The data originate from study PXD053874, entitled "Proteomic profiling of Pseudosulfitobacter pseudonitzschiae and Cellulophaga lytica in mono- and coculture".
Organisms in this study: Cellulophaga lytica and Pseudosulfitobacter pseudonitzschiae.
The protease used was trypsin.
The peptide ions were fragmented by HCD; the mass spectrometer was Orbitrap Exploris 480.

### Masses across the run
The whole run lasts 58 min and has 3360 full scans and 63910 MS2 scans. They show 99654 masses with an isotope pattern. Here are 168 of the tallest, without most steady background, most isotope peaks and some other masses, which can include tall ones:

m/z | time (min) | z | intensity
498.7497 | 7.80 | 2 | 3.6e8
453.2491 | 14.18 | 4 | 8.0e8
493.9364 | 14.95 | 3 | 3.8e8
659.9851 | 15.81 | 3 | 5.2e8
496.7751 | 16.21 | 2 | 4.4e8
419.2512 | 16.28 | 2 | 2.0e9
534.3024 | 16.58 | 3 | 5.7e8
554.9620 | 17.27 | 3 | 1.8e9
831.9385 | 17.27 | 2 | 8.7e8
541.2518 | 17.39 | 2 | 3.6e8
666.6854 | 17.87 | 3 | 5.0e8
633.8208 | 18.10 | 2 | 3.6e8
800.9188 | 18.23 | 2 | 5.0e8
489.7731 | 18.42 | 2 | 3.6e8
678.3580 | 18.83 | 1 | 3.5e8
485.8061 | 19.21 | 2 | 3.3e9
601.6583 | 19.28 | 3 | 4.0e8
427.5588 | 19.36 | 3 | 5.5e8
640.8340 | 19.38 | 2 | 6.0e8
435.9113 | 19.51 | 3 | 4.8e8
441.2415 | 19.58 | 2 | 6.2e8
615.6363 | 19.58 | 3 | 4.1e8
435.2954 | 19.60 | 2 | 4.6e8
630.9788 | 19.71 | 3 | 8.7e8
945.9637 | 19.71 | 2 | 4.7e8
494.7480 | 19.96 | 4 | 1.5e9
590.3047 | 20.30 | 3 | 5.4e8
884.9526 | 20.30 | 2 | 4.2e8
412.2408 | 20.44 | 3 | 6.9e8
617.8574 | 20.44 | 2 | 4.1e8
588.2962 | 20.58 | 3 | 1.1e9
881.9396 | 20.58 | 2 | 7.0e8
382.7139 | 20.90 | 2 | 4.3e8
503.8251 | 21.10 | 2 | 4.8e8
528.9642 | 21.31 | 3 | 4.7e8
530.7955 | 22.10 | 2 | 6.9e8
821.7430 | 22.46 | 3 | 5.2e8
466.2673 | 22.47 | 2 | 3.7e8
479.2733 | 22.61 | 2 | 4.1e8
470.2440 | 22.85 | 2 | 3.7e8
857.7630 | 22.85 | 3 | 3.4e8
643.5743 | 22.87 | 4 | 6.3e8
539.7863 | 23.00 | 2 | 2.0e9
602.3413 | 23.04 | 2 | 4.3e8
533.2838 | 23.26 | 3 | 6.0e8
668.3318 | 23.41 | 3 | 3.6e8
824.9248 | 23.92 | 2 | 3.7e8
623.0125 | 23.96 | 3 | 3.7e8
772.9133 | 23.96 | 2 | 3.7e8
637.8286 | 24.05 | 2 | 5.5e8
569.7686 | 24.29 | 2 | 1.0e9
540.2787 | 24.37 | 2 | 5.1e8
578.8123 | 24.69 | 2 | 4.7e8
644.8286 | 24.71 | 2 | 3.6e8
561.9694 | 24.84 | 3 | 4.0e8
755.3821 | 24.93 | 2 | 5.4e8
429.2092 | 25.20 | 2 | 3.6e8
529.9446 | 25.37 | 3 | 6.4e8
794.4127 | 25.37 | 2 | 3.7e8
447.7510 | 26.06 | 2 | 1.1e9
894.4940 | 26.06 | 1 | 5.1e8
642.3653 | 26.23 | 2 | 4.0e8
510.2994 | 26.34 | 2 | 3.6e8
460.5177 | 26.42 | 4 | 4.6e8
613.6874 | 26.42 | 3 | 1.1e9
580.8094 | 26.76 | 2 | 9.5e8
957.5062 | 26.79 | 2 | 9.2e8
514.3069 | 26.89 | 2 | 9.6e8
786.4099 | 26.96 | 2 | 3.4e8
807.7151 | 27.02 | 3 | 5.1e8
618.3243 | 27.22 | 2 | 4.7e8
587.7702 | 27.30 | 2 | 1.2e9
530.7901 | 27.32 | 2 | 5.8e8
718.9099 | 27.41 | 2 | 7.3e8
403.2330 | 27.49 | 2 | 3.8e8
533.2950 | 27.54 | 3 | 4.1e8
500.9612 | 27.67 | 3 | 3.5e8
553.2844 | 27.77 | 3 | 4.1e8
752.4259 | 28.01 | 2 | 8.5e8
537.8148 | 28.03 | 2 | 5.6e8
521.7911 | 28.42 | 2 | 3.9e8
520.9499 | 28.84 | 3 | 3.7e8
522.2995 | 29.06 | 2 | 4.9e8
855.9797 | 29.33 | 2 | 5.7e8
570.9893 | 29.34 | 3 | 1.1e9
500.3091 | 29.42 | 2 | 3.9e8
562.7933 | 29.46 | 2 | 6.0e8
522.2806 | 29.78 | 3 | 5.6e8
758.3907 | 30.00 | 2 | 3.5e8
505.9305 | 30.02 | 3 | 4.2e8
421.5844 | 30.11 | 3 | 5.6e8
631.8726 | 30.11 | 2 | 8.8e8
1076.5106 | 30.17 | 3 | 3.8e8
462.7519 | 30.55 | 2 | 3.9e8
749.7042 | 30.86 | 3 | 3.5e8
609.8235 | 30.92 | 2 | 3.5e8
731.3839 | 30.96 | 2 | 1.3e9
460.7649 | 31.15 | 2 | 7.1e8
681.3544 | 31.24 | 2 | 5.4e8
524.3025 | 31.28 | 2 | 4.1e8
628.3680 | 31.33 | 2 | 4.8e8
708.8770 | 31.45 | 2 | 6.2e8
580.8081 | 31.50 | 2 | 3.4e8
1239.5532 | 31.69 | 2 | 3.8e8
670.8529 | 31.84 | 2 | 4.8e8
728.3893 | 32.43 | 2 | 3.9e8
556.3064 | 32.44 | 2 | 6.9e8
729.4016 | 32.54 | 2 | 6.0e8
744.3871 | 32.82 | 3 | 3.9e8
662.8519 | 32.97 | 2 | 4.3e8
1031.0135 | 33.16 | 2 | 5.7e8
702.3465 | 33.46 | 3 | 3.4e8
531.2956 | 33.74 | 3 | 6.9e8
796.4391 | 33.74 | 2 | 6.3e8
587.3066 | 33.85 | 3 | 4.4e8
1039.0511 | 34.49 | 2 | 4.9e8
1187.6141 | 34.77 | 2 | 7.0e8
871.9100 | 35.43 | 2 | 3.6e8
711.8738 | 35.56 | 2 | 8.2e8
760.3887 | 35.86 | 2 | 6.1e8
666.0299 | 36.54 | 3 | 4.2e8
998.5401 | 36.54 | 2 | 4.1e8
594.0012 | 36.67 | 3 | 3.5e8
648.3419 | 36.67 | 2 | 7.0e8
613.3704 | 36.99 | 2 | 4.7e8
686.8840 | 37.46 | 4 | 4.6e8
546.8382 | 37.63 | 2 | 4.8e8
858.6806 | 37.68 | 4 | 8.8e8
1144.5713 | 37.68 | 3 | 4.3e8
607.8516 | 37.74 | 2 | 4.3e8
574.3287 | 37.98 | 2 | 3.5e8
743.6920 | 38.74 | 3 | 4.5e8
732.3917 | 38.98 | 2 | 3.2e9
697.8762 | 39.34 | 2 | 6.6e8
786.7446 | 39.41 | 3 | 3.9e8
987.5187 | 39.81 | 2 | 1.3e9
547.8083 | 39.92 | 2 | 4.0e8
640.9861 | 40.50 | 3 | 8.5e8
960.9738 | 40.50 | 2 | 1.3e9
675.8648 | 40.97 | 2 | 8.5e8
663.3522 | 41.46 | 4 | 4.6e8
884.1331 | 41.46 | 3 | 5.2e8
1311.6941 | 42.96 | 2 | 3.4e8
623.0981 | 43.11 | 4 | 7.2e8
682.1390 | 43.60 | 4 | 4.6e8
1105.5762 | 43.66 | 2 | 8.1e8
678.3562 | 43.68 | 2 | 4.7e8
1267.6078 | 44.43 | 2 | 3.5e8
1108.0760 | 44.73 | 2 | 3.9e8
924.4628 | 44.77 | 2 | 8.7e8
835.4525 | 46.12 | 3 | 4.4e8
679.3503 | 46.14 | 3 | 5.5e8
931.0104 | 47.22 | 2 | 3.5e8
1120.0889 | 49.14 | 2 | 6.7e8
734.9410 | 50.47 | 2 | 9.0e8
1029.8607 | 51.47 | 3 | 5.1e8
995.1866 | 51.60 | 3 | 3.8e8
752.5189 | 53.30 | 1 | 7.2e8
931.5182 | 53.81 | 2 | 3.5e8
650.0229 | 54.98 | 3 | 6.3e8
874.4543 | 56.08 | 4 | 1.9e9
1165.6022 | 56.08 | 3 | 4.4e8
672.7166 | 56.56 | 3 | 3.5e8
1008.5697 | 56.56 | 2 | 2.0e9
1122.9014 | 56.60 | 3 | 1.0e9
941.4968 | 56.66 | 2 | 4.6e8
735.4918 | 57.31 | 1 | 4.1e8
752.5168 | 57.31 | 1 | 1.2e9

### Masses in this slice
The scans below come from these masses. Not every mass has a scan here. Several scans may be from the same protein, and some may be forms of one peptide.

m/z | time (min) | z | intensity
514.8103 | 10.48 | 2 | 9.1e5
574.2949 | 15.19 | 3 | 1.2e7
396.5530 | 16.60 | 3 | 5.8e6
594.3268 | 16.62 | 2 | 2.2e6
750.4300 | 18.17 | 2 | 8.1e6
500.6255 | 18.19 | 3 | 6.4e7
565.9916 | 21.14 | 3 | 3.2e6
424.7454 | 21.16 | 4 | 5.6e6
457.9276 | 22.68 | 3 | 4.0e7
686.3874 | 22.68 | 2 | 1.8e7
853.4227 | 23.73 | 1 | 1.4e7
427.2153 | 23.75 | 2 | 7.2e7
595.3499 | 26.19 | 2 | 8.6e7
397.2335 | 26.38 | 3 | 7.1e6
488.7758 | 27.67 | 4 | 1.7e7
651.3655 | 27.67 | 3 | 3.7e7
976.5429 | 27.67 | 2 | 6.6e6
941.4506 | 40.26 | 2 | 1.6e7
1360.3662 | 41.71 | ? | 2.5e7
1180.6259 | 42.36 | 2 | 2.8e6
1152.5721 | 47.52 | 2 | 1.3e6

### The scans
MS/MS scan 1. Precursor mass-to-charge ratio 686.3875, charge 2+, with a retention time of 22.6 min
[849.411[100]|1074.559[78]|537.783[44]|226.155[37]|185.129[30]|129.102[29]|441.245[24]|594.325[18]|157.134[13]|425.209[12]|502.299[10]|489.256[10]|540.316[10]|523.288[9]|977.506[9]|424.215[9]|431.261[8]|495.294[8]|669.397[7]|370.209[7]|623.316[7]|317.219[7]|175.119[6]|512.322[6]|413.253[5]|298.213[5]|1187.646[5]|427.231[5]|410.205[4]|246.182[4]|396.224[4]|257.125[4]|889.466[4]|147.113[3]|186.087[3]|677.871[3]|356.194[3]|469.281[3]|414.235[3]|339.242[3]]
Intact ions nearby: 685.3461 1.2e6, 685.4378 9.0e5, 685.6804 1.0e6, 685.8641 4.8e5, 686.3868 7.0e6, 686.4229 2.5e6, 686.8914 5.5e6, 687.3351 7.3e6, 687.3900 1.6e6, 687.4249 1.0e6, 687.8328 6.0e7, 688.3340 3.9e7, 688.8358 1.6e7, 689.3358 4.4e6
First choice: ALLPKPEGYVER, near certain
Protein: Polyribonucleotide nucleotidyltransferase (pnp, F0RB86)
Fragment matches: 157.134 a(2), 175.119 y(1), 185.129 b(2), 226.155 internal-PK, 298.213 b(3), 339.242 internal-LPK, 425.209 y(7)(2+), 489.256 y(8)(2+), 537.783 y(9)(2+), 594.325 y(10)(2+), 623.316 y(5), 677.871 precursor-NH3(2+), 849.411 y(7), 977.506 y(8), 1074.559 y(9), 1187.646 y(10)

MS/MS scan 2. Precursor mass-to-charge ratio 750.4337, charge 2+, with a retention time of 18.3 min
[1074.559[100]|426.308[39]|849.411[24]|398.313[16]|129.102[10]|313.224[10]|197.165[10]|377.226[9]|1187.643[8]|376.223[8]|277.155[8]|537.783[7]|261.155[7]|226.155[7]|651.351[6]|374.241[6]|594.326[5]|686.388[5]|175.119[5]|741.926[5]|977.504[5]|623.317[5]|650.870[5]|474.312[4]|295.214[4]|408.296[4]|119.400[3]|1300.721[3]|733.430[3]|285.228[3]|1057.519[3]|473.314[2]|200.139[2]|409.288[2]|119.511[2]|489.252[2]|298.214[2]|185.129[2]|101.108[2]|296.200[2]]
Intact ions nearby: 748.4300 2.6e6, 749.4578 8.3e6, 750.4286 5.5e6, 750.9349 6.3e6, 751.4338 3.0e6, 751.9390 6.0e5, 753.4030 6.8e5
Relative to scan 1, this peptide measures about 128.09 Da heavier. Shared peaks include scan 1's y(5), y(7), y(8), y(8)(2+), y(9), y(9)(2+), y(10) and y(10)(2+). Shifted by that mass: that scan's b(2) to 313.224 (b(3) here), b(3) to 426.308 (b(4) here).
First choice: KALLPKPEGYVER, near certain
Protein: Polyribonucleotide nucleotidyltransferase (pnp, F0RB86)
Fragment matches: 101.108 a(1), 175.119 y(1), 185.129 internal-AL, 200.139 b(2), 226.155 internal-PK, 285.228 a(3), 295.214 b(3)-H2O, 296.200 b(3)-NH3, 298.214 internal-ALL, 313.224 b(3), 398.313 a(4), 408.296 b(4)-H2O, 426.308 b(4), 489.252 y(8)(2+), 537.783 y(9)(2+), 594.326 y(10)(2+), 623.317 y(5), 650.870 y(11)(2+), 686.388 y(12)(2+), 741.926 precursor-NH3(2+), 849.411 y(7), 977.504 y(8), 1074.559 y(9), 1187.643 y(10), 1300.721 y(11)

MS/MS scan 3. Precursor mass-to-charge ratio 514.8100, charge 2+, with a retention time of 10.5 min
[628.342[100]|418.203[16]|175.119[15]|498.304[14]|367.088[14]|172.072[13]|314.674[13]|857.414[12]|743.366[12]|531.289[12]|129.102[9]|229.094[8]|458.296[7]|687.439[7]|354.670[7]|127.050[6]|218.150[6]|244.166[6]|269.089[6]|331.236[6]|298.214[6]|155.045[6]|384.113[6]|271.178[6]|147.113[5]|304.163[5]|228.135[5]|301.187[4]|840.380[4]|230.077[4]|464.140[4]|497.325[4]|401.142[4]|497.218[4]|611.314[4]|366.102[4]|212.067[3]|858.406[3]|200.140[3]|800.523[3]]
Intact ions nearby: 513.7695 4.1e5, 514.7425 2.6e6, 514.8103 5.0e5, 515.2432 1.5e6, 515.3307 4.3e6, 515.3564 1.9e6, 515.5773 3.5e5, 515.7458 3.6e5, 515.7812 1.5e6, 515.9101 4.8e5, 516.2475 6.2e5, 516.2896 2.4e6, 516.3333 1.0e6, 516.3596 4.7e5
First choice: NNITKPTIK, very likely
Protein: UDP-N-acetylenolpyruvoylglucosamine reductase (murB, F0RAM5)
Fragment matches: 129.102 y(1)-H2O, 147.113 y(1), 212.067 b(2)-NH3, 229.094 b(2), 458.296 y(4), 687.439 y(6), 800.523 y(7)
Apparently also in the isolation window: GNNDPINER/2 at m/z 514.74, with 172.072 b(2), 175.119 y(1), 304.163 y(2), 401.142 b(4), 418.203 y(3), 531.289 y(4), 628.342 y(5), 743.366 y(6), 857.414 y(7)

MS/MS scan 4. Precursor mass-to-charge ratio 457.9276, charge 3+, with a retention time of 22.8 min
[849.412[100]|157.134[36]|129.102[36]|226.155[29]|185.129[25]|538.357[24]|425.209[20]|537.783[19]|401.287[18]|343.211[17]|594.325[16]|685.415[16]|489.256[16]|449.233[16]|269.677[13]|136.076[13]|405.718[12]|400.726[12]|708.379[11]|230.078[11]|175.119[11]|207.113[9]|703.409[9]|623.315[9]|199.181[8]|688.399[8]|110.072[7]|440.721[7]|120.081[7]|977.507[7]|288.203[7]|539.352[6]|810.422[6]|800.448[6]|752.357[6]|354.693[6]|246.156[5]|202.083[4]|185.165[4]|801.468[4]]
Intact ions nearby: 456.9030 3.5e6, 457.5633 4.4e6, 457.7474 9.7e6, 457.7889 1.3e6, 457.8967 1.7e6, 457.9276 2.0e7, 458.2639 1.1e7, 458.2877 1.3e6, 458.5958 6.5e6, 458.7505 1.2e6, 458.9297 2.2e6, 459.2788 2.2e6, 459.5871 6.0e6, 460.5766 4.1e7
Same neutral mass as scan 1, in a different charge state and at about the same time. Shared peaks include that scan's y(1), y(5), y(7), y(7)(2+), y(8), y(8)(2+), y(9)(2+) and y(10)(2+).
First choice: ALLPKPEGYVER, near certain
Protein: Polyribonucleotide nucleotidyltransferase (pnp, F0RB86)
Fragment matches: 136.076 Imm-Y, 157.134 a(2), 175.119 y(1), 185.129 b(2), 226.155 internal-PK, 425.209 y(7)(2+), 489.256 y(8)(2+), 537.783 y(9)(2+), 594.325 y(10)(2+), 623.315 y(5), 752.357 y(6), 849.412 y(7), 977.507 y(8)

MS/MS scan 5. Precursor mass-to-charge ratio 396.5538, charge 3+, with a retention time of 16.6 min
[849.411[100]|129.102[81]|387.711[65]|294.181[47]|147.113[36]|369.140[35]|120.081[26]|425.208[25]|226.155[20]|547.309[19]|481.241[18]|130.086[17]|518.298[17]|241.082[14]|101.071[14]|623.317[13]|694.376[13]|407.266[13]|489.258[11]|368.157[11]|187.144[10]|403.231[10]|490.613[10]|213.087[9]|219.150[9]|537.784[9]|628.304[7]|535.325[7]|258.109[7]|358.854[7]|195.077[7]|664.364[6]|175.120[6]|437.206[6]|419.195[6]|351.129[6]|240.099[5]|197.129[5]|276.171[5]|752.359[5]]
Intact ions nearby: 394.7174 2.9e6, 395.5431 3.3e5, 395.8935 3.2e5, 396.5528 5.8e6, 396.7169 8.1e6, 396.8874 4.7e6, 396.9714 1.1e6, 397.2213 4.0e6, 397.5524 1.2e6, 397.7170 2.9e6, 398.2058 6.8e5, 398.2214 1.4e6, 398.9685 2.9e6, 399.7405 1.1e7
Relative to scan 1, this peptide measures about 184.12 Da lighter. Recurring here: scan 1's y(1), y(5), y(7), y(7)(2+), y(8)(2+) and y(9)(2+).
First choice: LPKPEGYVER, near certain
Protein: Polyribonucleotide nucleotidyltransferase (pnp, F0RB86)
Fragment matches: 175.120 y(1), 403.231 y(3), 425.208 y(7)(2+), 489.258 y(8)(2+), 537.784 y(9)(2+), 623.317 y(5), 752.359 y(6), 849.411 y(7)

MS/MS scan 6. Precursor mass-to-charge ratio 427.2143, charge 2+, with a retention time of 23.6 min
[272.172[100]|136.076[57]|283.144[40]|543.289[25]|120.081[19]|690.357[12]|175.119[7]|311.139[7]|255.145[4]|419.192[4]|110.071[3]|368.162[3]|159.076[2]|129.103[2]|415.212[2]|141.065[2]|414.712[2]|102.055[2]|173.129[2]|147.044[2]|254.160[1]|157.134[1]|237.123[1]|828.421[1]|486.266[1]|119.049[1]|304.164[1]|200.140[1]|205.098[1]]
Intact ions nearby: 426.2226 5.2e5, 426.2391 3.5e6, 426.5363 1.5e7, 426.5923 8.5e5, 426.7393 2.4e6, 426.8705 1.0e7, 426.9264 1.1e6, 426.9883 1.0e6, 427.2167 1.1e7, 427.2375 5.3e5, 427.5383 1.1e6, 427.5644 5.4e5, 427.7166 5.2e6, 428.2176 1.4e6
First choice: YFGVDPR, near certain
Protein: Polyribonucleotide nucleotidyltransferase (pnp, F0RB86)
Fragment matches: 120.081 Imm-F, 136.076 Imm-Y, 175.119 y(1), 205.098 internal-FG, 254.160 y(2)-H2O, 255.145 y(2)-NH3, 272.172 y(2), 283.144 a(2), 304.164 internal-FGV, 311.139 b(2), 368.162 b(3), 419.192 internal-FGVD, 486.266 y(4), 543.289 y(5), 690.357 y(6)

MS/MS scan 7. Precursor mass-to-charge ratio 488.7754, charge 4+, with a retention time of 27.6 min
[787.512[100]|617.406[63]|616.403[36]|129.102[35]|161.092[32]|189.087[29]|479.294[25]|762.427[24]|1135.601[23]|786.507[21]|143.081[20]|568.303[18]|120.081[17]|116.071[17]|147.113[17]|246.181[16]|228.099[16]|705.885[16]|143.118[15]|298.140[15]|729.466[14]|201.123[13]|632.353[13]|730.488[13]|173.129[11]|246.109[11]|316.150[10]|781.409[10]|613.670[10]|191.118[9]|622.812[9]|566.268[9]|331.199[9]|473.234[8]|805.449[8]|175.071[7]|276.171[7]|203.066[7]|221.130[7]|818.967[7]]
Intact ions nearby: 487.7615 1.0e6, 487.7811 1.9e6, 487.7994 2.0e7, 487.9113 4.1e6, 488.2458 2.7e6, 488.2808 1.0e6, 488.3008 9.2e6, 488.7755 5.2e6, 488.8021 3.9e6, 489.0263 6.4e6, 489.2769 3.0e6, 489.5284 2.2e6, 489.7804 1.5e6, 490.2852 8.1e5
First choice: IDSLLFKPEKGSVYEVK, near certain
Protein: Polyribonucleotide nucleotidyltransferase (pnp, F0RB86)
Fragment matches: 120.081 Imm-F, 129.102 y(1)-H2O, 147.113 y(1), 201.123 a(2), 246.181 y(2), 298.140 b(3)-H2O, 316.150 b(3), 568.303 y(10)(2+), 613.670 y(16)(3+), 632.353 y(11)(2+), 705.885 y(12)(2+), 762.427 y(13)(2+), 781.409 y(7), 818.967 y(14)(2+), 1135.601 y(10)

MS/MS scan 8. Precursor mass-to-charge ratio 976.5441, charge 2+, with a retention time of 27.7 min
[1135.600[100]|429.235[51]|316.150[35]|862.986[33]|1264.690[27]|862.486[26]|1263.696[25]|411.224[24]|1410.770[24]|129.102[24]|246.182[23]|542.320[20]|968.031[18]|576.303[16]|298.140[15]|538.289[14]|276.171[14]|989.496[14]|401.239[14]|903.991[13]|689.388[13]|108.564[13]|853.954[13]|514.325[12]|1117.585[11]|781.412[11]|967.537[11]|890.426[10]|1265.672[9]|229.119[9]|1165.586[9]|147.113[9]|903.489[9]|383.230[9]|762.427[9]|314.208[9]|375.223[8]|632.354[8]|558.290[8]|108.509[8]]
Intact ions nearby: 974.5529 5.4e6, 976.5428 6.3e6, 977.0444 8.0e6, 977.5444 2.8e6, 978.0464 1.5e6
The same neutral mass as scan 7, in a different charge state and at about the same time. Recurring here: scan 7's b(3), y(1), y(2), y(7), y(10), y(11)(2+) and y(13)(2+).
First choice: IDSLLFKPEKGSVYEVK, near certain
Protein: Polyribonucleotide nucleotidyltransferase (pnp, F0RB86)
Fragment matches: 129.102 y(1)-H2O, 147.113 y(1), 229.119 b(2), 246.182 y(2), 276.171 internal-FK, 298.140 b(3)-H2O, 314.208 internal-SLL, 316.150 b(3), 375.223 y(3), 401.239 a(4), 411.224 b(4)-H2O, 429.235 b(4), 514.325 a(5), 538.289 y(4), 542.320 b(5), 632.354 y(11)(2+), 689.388 b(6), 762.427 y(13)(2+), 781.412 y(7), 853.954 b(15)(2+), 862.486 y(15)(2+), 862.986 y(15)(2+)+i, 903.489 b(16)(2+), 903.991 b(16)(2+)+i, 967.537 precursor-H2O(2+), 968.031 precursor-NH3(2+), 1117.585 y(10)-H2O, 1135.600 y(10), 1263.696 y(11), 1264.690 y(11)+i, 1410.770 y(12)

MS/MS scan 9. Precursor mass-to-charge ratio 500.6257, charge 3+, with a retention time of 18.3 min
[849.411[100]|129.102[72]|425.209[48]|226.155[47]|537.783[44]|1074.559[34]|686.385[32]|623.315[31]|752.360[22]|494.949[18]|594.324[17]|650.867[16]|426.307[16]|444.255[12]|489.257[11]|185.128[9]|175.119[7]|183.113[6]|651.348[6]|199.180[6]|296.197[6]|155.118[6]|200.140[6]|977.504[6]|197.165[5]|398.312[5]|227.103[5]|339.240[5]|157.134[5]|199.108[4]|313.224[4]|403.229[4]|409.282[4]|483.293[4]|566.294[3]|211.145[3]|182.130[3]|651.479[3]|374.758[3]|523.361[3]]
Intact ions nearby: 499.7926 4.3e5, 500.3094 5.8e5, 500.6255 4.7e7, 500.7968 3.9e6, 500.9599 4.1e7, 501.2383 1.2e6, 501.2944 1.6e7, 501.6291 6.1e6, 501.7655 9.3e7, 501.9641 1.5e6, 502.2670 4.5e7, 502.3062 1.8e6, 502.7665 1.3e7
The same neutral mass as scan 2, in a different charge state and at about the same time. Recurring here: that scan's y(7), y(8), y(8)(2+), y(9), y(9)(2+), y(10)(2+), y(11)(2+) and y(12)(2+).
First choice: KALLPKPEGYVER, near certain
Protein: Polyribonucleotide nucleotidyltransferase (pnp, F0RB86)
Fragment matches: 157.134 internal-AL-CO, 175.119 y(1), 182.130 b(2)-H2O, 183.113 b(2)-NH3, 185.128 internal-AL, 199.108 internal-PE-CO, 200.140 b(2), 211.145 internal-LP, 226.155 internal-PK, 227.103 internal-PE, 296.197 b(3)-NH3, 313.224 b(3), 339.240 internal-LPK, 374.758 b(7)(2+), 398.312 a(4), 403.229 y(3), 409.282 b(4)-NH3, 425.209 y(7)(2+), 426.307 b(4), 489.257 y(8)(2+), 494.949 precursor-NH3(3+), 523.361 b(5), 537.783 y(9)(2+), 566.294 y(4), 594.324 y(10)(2+), 623.315 y(5), 650.867 y(11)(2+), 686.385 y(12)(2+), 752.360 y(6), 849.411 y(7), 977.504 y(8), 1074.559 y(9)

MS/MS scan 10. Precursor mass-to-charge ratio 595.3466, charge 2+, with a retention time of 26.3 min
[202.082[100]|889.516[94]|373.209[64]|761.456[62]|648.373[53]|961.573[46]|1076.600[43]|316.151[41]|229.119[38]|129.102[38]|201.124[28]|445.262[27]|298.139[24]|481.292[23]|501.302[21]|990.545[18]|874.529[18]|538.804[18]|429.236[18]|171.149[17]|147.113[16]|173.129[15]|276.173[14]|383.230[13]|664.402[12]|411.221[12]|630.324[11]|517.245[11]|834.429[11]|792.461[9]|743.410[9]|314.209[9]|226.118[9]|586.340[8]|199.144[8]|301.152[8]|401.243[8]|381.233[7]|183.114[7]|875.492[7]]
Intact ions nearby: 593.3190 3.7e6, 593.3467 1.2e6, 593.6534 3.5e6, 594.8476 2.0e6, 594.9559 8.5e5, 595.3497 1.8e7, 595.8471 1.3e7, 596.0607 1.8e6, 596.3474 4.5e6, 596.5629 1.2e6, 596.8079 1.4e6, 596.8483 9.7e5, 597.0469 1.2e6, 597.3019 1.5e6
Compared with scan 7, the neutral mass is about 762.39 Da lighter. Shared peaks include that scan's b(3) and y(1). Shifted by that mass, divided by the ion's charge: scan 7's y(10) to 373.209 (y(3) here), y(13)(2+) to 381.233 (y(6)(2+) here).
First choice: IDSLLFKPEK, near certain
Protein: Polyribonucleotide nucleotidyltransferase (pnp, F0RB86)
Fragment matches: 129.102 y(1)-H2O, 147.113 y(1), 201.124 a(2), 229.119 b(2), 276.173 internal-FK, 298.139 b(3)-H2O, 314.209 internal-SLL, 316.151 b(3), 373.209 y(3), 381.233 y(6)(2+), 401.243 a(4), 411.221 b(4)-H2O, 429.236 b(4), 481.292 y(8)(2+), 501.302 y(4), 538.804 y(9)(2+), 586.340 precursor-H2O(2+), 648.373 y(5), 761.456 y(6), 961.573 y(8), 1076.600 y(9)

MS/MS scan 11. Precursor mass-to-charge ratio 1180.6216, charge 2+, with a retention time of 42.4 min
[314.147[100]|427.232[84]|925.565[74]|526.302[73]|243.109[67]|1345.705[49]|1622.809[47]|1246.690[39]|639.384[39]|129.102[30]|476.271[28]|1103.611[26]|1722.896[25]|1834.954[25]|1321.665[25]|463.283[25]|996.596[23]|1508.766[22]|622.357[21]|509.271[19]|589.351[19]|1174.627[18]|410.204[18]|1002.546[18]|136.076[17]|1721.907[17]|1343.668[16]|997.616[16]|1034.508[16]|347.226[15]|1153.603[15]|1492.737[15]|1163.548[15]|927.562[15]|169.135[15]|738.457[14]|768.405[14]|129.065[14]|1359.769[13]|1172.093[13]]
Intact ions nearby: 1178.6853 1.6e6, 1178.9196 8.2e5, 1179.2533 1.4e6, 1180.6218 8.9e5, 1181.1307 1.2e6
First choice: NQALVLVNYGNATGNEILELSK, very likely
Protein: UDP-N-acetylenolpyruvoylglucosamine reductase (murB, F0RAM5)
Fragment matches: 129.102 y(1)-H2O, 136.076 Imm-Y, 243.109 b(2), 314.147 b(3), 347.226 y(3), 410.204 b(4)-NH3, 427.232 b(4), 476.271 y(4), 509.271 b(5)-NH3, 526.302 b(5), 589.351 y(5), 622.357 b(6)-NH3, 639.384 b(6), 738.457 b(7), 1002.546 y(9), 1103.611 y(10), 1172.093 precursor-NH3(2+), 1174.627 y(11), 1345.705 y(13), 1508.766 y(14), 1622.809 y(15), 1834.954 y(17)

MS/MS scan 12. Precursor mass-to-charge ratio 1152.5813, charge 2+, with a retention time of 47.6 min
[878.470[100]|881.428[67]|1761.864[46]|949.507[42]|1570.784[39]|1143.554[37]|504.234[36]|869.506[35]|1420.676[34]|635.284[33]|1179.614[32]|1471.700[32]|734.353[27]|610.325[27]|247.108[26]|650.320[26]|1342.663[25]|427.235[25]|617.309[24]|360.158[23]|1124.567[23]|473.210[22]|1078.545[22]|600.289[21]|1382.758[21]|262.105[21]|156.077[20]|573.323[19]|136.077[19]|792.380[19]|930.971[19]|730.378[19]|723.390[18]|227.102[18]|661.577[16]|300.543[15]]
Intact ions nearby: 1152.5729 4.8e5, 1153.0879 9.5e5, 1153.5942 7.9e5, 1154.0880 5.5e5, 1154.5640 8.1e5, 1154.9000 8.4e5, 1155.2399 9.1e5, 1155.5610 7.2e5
First choice: MLDFGAVVEYTEAPGNEVLLH, very likely
Protein: Polyribonucleotide nucleotidyltransferase (pnp, F0RB86)
Fragment matches: 136.077 Imm-Y, 156.077 y(1), 360.158 b(3), 635.284 b(6), 734.353 b(7), 878.470 y(8), 949.507 y(9), 1078.545 y(10), 1143.554 precursor-H2O(2+), 1342.663 y(12), 1471.700 y(13), 1570.784 y(14)

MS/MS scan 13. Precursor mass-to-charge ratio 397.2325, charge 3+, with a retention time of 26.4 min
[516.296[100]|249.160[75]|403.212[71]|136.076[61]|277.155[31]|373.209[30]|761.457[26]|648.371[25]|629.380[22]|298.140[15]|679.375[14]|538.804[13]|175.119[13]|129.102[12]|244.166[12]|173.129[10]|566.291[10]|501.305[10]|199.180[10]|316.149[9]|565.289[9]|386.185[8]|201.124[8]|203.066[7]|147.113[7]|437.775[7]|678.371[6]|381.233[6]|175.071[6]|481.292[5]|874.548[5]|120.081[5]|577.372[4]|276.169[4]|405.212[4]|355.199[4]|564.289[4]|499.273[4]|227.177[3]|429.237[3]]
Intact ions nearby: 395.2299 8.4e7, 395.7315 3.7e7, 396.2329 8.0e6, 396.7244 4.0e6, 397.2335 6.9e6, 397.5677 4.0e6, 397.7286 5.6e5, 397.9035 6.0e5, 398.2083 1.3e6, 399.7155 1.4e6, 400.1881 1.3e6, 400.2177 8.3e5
Same neutral mass as scan 10, in a different charge state and at about the same time. Shared peaks include scan 10's y(1), y(3), y(4), y(5), y(6), y(6)(2+), y(8)(2+) and y(9)(2+).
First choice: IDSLLFKPEK, near certain
Protein: Polyribonucleotide nucleotidyltransferase (pnp, F0RB86)
Fragment matches: 120.081 Imm-F, 129.102 y(1)-H2O, 147.113 y(1), 201.124 a(2), 298.140 b(3)-H2O, 316.149 b(3), 355.199 y(3)-H2O, 373.209 y(3), 381.233 y(6)(2+), 429.237 b(4), 437.775 y(7)(2+), 481.292 y(8)(2+), 501.305 y(4), 538.804 y(9)(2+), 648.371 y(5), 761.457 y(6), 874.548 y(7)

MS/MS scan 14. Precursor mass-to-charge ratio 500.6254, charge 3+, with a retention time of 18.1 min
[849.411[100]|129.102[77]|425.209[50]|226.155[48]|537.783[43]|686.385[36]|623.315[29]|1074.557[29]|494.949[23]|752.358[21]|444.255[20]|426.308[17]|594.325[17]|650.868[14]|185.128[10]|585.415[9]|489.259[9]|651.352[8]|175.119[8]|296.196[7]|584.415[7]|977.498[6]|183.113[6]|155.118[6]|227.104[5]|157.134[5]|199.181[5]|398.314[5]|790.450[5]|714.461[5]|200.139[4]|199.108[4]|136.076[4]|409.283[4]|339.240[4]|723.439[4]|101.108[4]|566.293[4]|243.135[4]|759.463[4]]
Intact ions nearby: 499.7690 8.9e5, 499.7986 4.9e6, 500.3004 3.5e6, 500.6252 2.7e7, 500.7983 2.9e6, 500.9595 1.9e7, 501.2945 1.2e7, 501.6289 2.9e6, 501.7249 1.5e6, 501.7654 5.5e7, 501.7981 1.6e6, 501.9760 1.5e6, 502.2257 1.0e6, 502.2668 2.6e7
Same precursor as scan 9 and at about the same time. Recurring here: scan 9's y(7)(2+), y(8), y(8)(2+), y(9), y(9)(2+), y(10)(2+), y(11)(2+) and y(12)(2+).
First choice: KALLPKPEGYVER, near certain
Protein: Polyribonucleotide nucleotidyltransferase (pnp, F0RB86)
Fragment matches: 101.108 a(1), 136.076 Imm-Y, 157.134 internal-AL-CO, 175.119 y(1), 183.113 b(2)-NH3, 185.128 internal-AL, 199.108 internal-PE-CO, 200.139 b(2), 226.155 internal-PK, 227.104 internal-PE, 296.196 b(3)-NH3, 339.240 internal-LPK, 398.314 a(4), 409.283 b(4)-NH3, 425.209 y(7)(2+), 426.308 b(4), 489.259 y(8)(2+), 494.949 precursor-NH3(3+), 537.783 y(9)(2+), 566.293 y(4), 594.325 y(10)(2+), 623.315 y(5), 650.868 y(11)(2+), 686.385 y(12)(2+), 752.358 y(6), 849.411 y(7), 977.498 y(8), 1074.557 y(9)

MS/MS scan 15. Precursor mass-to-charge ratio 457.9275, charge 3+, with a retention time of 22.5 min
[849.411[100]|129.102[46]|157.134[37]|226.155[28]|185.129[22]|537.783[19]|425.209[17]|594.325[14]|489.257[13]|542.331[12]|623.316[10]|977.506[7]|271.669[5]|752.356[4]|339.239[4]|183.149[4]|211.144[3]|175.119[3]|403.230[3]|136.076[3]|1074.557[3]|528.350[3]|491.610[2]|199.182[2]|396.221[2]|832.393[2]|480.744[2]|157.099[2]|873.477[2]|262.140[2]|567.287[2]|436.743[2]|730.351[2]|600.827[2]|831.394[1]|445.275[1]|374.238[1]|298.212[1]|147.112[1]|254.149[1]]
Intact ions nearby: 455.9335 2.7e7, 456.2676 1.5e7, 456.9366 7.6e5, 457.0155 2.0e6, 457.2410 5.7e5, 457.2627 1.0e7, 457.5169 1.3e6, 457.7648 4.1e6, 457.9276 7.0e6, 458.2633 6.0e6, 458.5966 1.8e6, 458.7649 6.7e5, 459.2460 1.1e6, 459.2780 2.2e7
The same neutral mass as scan 1, in a different charge state and at about the same time. The peaks in common include that scan's y(5), y(7), y(7)(2+), y(8), y(8)(2+), y(9), y(9)(2+) and y(10)(2+).
First choice: ALLPKPEGYVER, near certain
Protein: Polyribonucleotide nucleotidyltransferase (pnp, F0RB86)
Fragment matches: 136.076 Imm-Y, 157.134 a(2), 175.119 y(1), 183.149 internal-LP-CO, 185.129 b(2), 211.144 internal-LP, 226.155 internal-PK, 298.212 b(3), 339.239 internal-LPK, 403.230 y(3), 425.209 y(7)(2+), 480.744 y(8)-NH3(2+), 489.257 y(8)(2+), 537.783 y(9)(2+), 594.325 y(10)(2+), 623.316 y(5), 752.356 y(6), 831.394 y(7)-H2O, 849.411 y(7), 977.506 y(8), 1074.557 y(9)

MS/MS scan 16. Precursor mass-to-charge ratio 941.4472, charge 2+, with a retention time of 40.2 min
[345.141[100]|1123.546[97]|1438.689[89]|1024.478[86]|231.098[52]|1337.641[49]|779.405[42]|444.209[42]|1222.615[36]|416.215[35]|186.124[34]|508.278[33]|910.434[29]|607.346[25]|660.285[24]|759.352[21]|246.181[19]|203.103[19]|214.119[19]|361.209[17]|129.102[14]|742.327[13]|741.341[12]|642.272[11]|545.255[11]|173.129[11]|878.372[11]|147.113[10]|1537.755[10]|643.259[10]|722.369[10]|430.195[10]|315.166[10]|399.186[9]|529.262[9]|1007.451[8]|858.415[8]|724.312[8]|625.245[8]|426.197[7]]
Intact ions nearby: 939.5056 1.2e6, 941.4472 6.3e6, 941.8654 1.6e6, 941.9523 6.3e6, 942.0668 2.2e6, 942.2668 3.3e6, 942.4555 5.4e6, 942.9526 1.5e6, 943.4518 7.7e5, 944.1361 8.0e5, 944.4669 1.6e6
First choice: TENVTDVVNMGDVFDVK, near certain
Protein: Polyribonucleotide nucleotidyltransferase (pnp, F0RB86)
Fragment matches: 129.102 y(1)-H2O, 147.113 y(1), 186.124 internal-NV-CO, 203.103 a(2), 214.119 internal-NV, 231.098 b(2), 246.181 y(2), 315.166 internal-NVT, 345.141 b(3), 361.209 y(3), 416.215 a(4), 426.197 b(4)-H2O, 430.195 internal-NVTD, 444.209 b(4), 508.278 y(4), 545.255 b(5), 607.346 y(5), 642.272 b(6)-H2O, 643.259 b(6)-NH3, 660.285 b(6), 722.369 y(6), 741.341 b(7)-H2O, 742.327 b(7)-NH3, 759.352 b(7), 858.415 b(8), 910.434 y(8), 1007.451 y(9)-NH3, 1024.478 y(9), 1123.546 y(10), 1222.615 y(11), 1337.641 y(12), 1438.689 y(13), 1537.755 y(14)

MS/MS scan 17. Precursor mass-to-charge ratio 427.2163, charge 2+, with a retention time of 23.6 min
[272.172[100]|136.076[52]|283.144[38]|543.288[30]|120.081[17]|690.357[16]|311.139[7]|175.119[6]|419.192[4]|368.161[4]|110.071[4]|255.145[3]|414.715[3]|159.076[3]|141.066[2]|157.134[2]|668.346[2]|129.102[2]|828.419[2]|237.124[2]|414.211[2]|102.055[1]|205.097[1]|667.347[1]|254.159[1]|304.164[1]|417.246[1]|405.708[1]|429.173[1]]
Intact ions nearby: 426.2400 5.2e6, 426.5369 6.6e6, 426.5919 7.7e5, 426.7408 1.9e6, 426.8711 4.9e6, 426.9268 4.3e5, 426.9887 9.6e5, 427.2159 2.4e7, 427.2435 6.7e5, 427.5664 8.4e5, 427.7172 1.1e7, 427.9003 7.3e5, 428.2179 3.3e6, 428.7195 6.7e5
The same precursor as scan 6 and at about the same time. Recurring here: that scan's b(2), b(3), y(1), y(2), y(5) and y(6).
First choice: YFGVDPR, near certain
Protein: Polyribonucleotide nucleotidyltransferase (pnp, F0RB86)
Fragment matches: 120.081 Imm-F, 136.076 Imm-Y, 175.119 y(1), 205.097 internal-FG, 254.159 y(2)-H2O, 255.145 y(2)-NH3, 272.172 y(2), 283.144 a(2), 304.164 internal-FGV, 311.139 b(2), 368.161 b(3), 419.192 internal-FGVD, 543.288 y(5), 690.357 y(6)

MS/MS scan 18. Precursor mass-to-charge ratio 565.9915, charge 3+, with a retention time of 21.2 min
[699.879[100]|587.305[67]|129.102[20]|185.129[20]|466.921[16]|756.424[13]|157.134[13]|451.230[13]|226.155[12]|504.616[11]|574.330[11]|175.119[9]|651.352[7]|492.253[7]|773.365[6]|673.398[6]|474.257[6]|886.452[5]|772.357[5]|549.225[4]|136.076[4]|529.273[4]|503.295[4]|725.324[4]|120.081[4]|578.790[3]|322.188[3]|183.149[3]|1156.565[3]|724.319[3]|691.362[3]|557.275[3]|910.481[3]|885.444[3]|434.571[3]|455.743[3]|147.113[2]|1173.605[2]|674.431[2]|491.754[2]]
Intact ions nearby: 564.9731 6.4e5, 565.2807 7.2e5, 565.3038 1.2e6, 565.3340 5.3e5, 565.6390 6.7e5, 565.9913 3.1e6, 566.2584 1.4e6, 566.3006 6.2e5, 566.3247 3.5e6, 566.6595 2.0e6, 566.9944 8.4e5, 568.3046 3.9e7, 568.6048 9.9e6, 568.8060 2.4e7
Compared with scan 4, the neutral mass is about 324.19 Da heavier. The peaks in common include that scan's b(2) and y(1). Moved by the same mass, divided by the ion's charge: that scan's y(7) to 1173.605 (y(10) here), y(7)(2+) to 587.305 (y(10)(2+) here), y(8)(2+) to 651.352 (y(11)(2+) here), y(9)(2+) to 699.879 (y(12)(2+) here), y(10)(2+) to 756.424 (y(13)(2+) here).
First choice: ALLPKPEGYVERAPR, very likely
Protein: Polyribonucleotide nucleotidyltransferase (pnp, F0RB86)
Fragment matches: 136.076 Imm-Y, 157.134 a(2), 175.119 y(1), 185.129 b(2), 226.155 internal-PK, 466.921 y(12)(3+), 474.257 y(8)(2+), 504.616 y(13)(3+), 578.790 y(10)-NH3(2+), 587.305 y(10)(2+), 651.352 y(11)(2+), 691.362 y(12)-NH3(2+), 699.879 y(12)(2+), 756.424 y(13)(2+), 1173.605 y(10)

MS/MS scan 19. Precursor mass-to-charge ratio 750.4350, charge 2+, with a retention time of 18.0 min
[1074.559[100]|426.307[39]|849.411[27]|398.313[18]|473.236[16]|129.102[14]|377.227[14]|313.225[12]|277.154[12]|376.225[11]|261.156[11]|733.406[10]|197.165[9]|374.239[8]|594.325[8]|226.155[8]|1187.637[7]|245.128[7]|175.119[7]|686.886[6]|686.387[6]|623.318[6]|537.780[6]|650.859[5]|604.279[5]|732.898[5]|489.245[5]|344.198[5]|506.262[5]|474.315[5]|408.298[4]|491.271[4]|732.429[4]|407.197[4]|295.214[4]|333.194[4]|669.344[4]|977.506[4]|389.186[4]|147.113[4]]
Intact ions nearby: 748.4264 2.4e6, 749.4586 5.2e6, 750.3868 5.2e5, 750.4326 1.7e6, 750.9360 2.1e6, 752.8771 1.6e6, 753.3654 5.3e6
Same neutral mass as scan 9, in a different charge state and at about the same time. The peaks in common include scan 9's y(1), y(5), y(7), y(8), y(9), y(9)(2+), y(10)(2+) and y(12)(2+).
First choice: KALLPKPEGYVER, near certain
Protein: Polyribonucleotide nucleotidyltransferase (pnp, F0RB86)
Fragment matches: 175.119 y(1), 226.155 internal-PK, 295.214 b(3)-H2O, 313.225 b(3), 398.313 a(4), 408.298 b(4)-H2O, 426.307 b(4), 537.780 y(9)(2+), 594.325 y(10)(2+), 623.318 y(5), 686.387 y(12)(2+), 686.886 y(12)(2+)+i, 849.411 y(7), 977.506 y(8), 1074.559 y(9), 1187.637 y(10)

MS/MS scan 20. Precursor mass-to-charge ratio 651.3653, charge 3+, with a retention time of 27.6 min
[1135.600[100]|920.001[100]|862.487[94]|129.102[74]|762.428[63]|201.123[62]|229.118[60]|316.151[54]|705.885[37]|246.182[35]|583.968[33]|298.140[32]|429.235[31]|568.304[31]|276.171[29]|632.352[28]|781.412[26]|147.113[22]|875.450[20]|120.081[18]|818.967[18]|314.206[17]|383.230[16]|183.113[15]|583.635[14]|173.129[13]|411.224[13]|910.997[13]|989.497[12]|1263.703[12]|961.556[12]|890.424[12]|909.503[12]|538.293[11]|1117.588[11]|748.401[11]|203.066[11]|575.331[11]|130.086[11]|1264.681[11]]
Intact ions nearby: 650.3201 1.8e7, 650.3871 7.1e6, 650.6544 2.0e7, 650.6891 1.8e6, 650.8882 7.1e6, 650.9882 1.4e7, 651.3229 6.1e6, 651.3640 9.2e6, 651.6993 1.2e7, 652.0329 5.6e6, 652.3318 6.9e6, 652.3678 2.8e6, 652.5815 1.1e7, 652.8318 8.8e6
The same neutral mass as scan 8, in a different charge state and at about the same time. Recurring here: scan 8's y(2), y(4), y(7), y(10), y(11), y(11)(2+), y(13)(2+) and y(15)(2+).
First choice: IDSLLFKPEKGSVYEVK, near certain
Protein: Polyribonucleotide nucleotidyltransferase (pnp, F0RB86)
Fragment matches: 120.081 Imm-F, 129.102 y(1)-H2O, 130.086 y(1)-NH3, 147.113 y(1), 201.123 a(2), 203.066 internal-DS, 229.118 b(2), 246.182 y(2), 276.171 internal-FK, 298.140 b(3)-H2O, 314.206 internal-SLL, 316.151 b(3), 411.224 b(4)-H2O, 429.235 b(4), 538.293 y(4), 568.304 y(10)(2+), 632.352 y(11)(2+), 705.885 y(12)(2+), 762.428 y(13)(2+), 781.412 y(7), 818.967 y(14)(2+), 862.487 y(15)(2+), 909.503 y(8), 910.997 y(16)-H2O(2+), 920.001 y(16)(2+), 1117.588 y(10)-H2O, 1135.600 y(10), 1263.703 y(11)

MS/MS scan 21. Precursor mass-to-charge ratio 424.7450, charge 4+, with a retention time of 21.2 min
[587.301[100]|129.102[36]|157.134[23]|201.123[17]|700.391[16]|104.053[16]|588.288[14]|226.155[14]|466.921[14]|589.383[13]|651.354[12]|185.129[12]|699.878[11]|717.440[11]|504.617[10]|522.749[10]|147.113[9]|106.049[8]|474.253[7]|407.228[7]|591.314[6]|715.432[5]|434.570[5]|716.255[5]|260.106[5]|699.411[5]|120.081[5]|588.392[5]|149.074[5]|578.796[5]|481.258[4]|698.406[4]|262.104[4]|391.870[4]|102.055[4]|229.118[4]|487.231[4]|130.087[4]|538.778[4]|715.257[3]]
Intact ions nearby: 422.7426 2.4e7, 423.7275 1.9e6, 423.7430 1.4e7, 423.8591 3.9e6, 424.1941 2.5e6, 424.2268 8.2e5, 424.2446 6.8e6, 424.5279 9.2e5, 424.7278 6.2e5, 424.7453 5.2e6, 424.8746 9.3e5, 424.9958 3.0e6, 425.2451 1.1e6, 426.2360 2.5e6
Same neutral mass as scan 18, at another charge and at about the same time. Shared peaks include that scan's b(2), y(8)(2+), y(10)(2+), y(11)(2+), y(12)(2+), y(12)(3+) and y(13)(3+).
First choice: ALLPKPEGYVERAPR, very likely
Protein: Polyribonucleotide nucleotidyltransferase (pnp, F0RB86)
Fragment matches: 102.055 Imm-E, 157.134 a(2), 185.129 b(2), 201.123 internal-VE-CO, 226.155 internal-PK, 229.118 internal-VE, 391.870 y(10)(3+), 434.570 y(11)(3+), 466.921 y(12)(3+), 474.253 y(8)(2+), 504.617 y(13)(3+), 538.778 y(9)(2+), 578.796 y(10)-NH3(2+), 587.301 y(10)(2+), 651.354 y(11)(2+), 699.878 y(12)(2+)

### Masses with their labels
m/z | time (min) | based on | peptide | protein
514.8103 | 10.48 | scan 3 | NNITKPTIK | murB
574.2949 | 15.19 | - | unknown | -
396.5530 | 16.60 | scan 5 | LPKPEGYVER | pnp
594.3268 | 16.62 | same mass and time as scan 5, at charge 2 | LPKPEGYVER | pnp
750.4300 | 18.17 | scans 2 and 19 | KALLPKPEGYVER | pnp
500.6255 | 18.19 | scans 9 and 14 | KALLPKPEGYVER | pnp
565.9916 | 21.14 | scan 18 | ALLPKPEGYVERAPR | pnp
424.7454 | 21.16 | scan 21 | ALLPKPEGYVERAPR | pnp
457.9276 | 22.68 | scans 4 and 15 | ALLPKPEGYVER | pnp
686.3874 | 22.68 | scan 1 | ALLPKPEGYVER | pnp
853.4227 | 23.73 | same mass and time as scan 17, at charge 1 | YFGVDPR | pnp
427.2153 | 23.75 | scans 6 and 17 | YFGVDPR | pnp
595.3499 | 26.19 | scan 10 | IDSLLFKPEK | pnp
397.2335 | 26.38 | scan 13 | IDSLLFKPEK | pnp
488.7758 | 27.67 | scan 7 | IDSLLFKPEKGSVYEVK | pnp
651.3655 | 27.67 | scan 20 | IDSLLFKPEKGSVYEVK | pnp
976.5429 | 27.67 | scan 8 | IDSLLFKPEKGSVYEVK | pnp
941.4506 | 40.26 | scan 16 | TENVTDVVNMGDVFDVK | pnp
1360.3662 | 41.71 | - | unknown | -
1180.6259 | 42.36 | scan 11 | NQALVLVNYGNATGNEILELSK | murB
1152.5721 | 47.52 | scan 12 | MLDFGAVVEYTEAPGNEVLLH | pnp

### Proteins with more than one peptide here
- Scans 1, 2, 4, 5, 6, 7, 8, 9, 10, 12, 13, 14, 15, 16, 17, 18, 19, 20 and 21: 9 peptides of Polyribonucleotide nucleotidyltransferase (pnp, F0RB86). These scans cover residues 620-636, 640-660, 669-692 and 701-716 of its 747 residues.
- Scans 3 and 11: 2 peptides of UDP-N-acetylenolpyruvoylglucosamine reductase (murB, F0RAM5). These scans cover residues 204-212 and 295-316 of its 338 residues.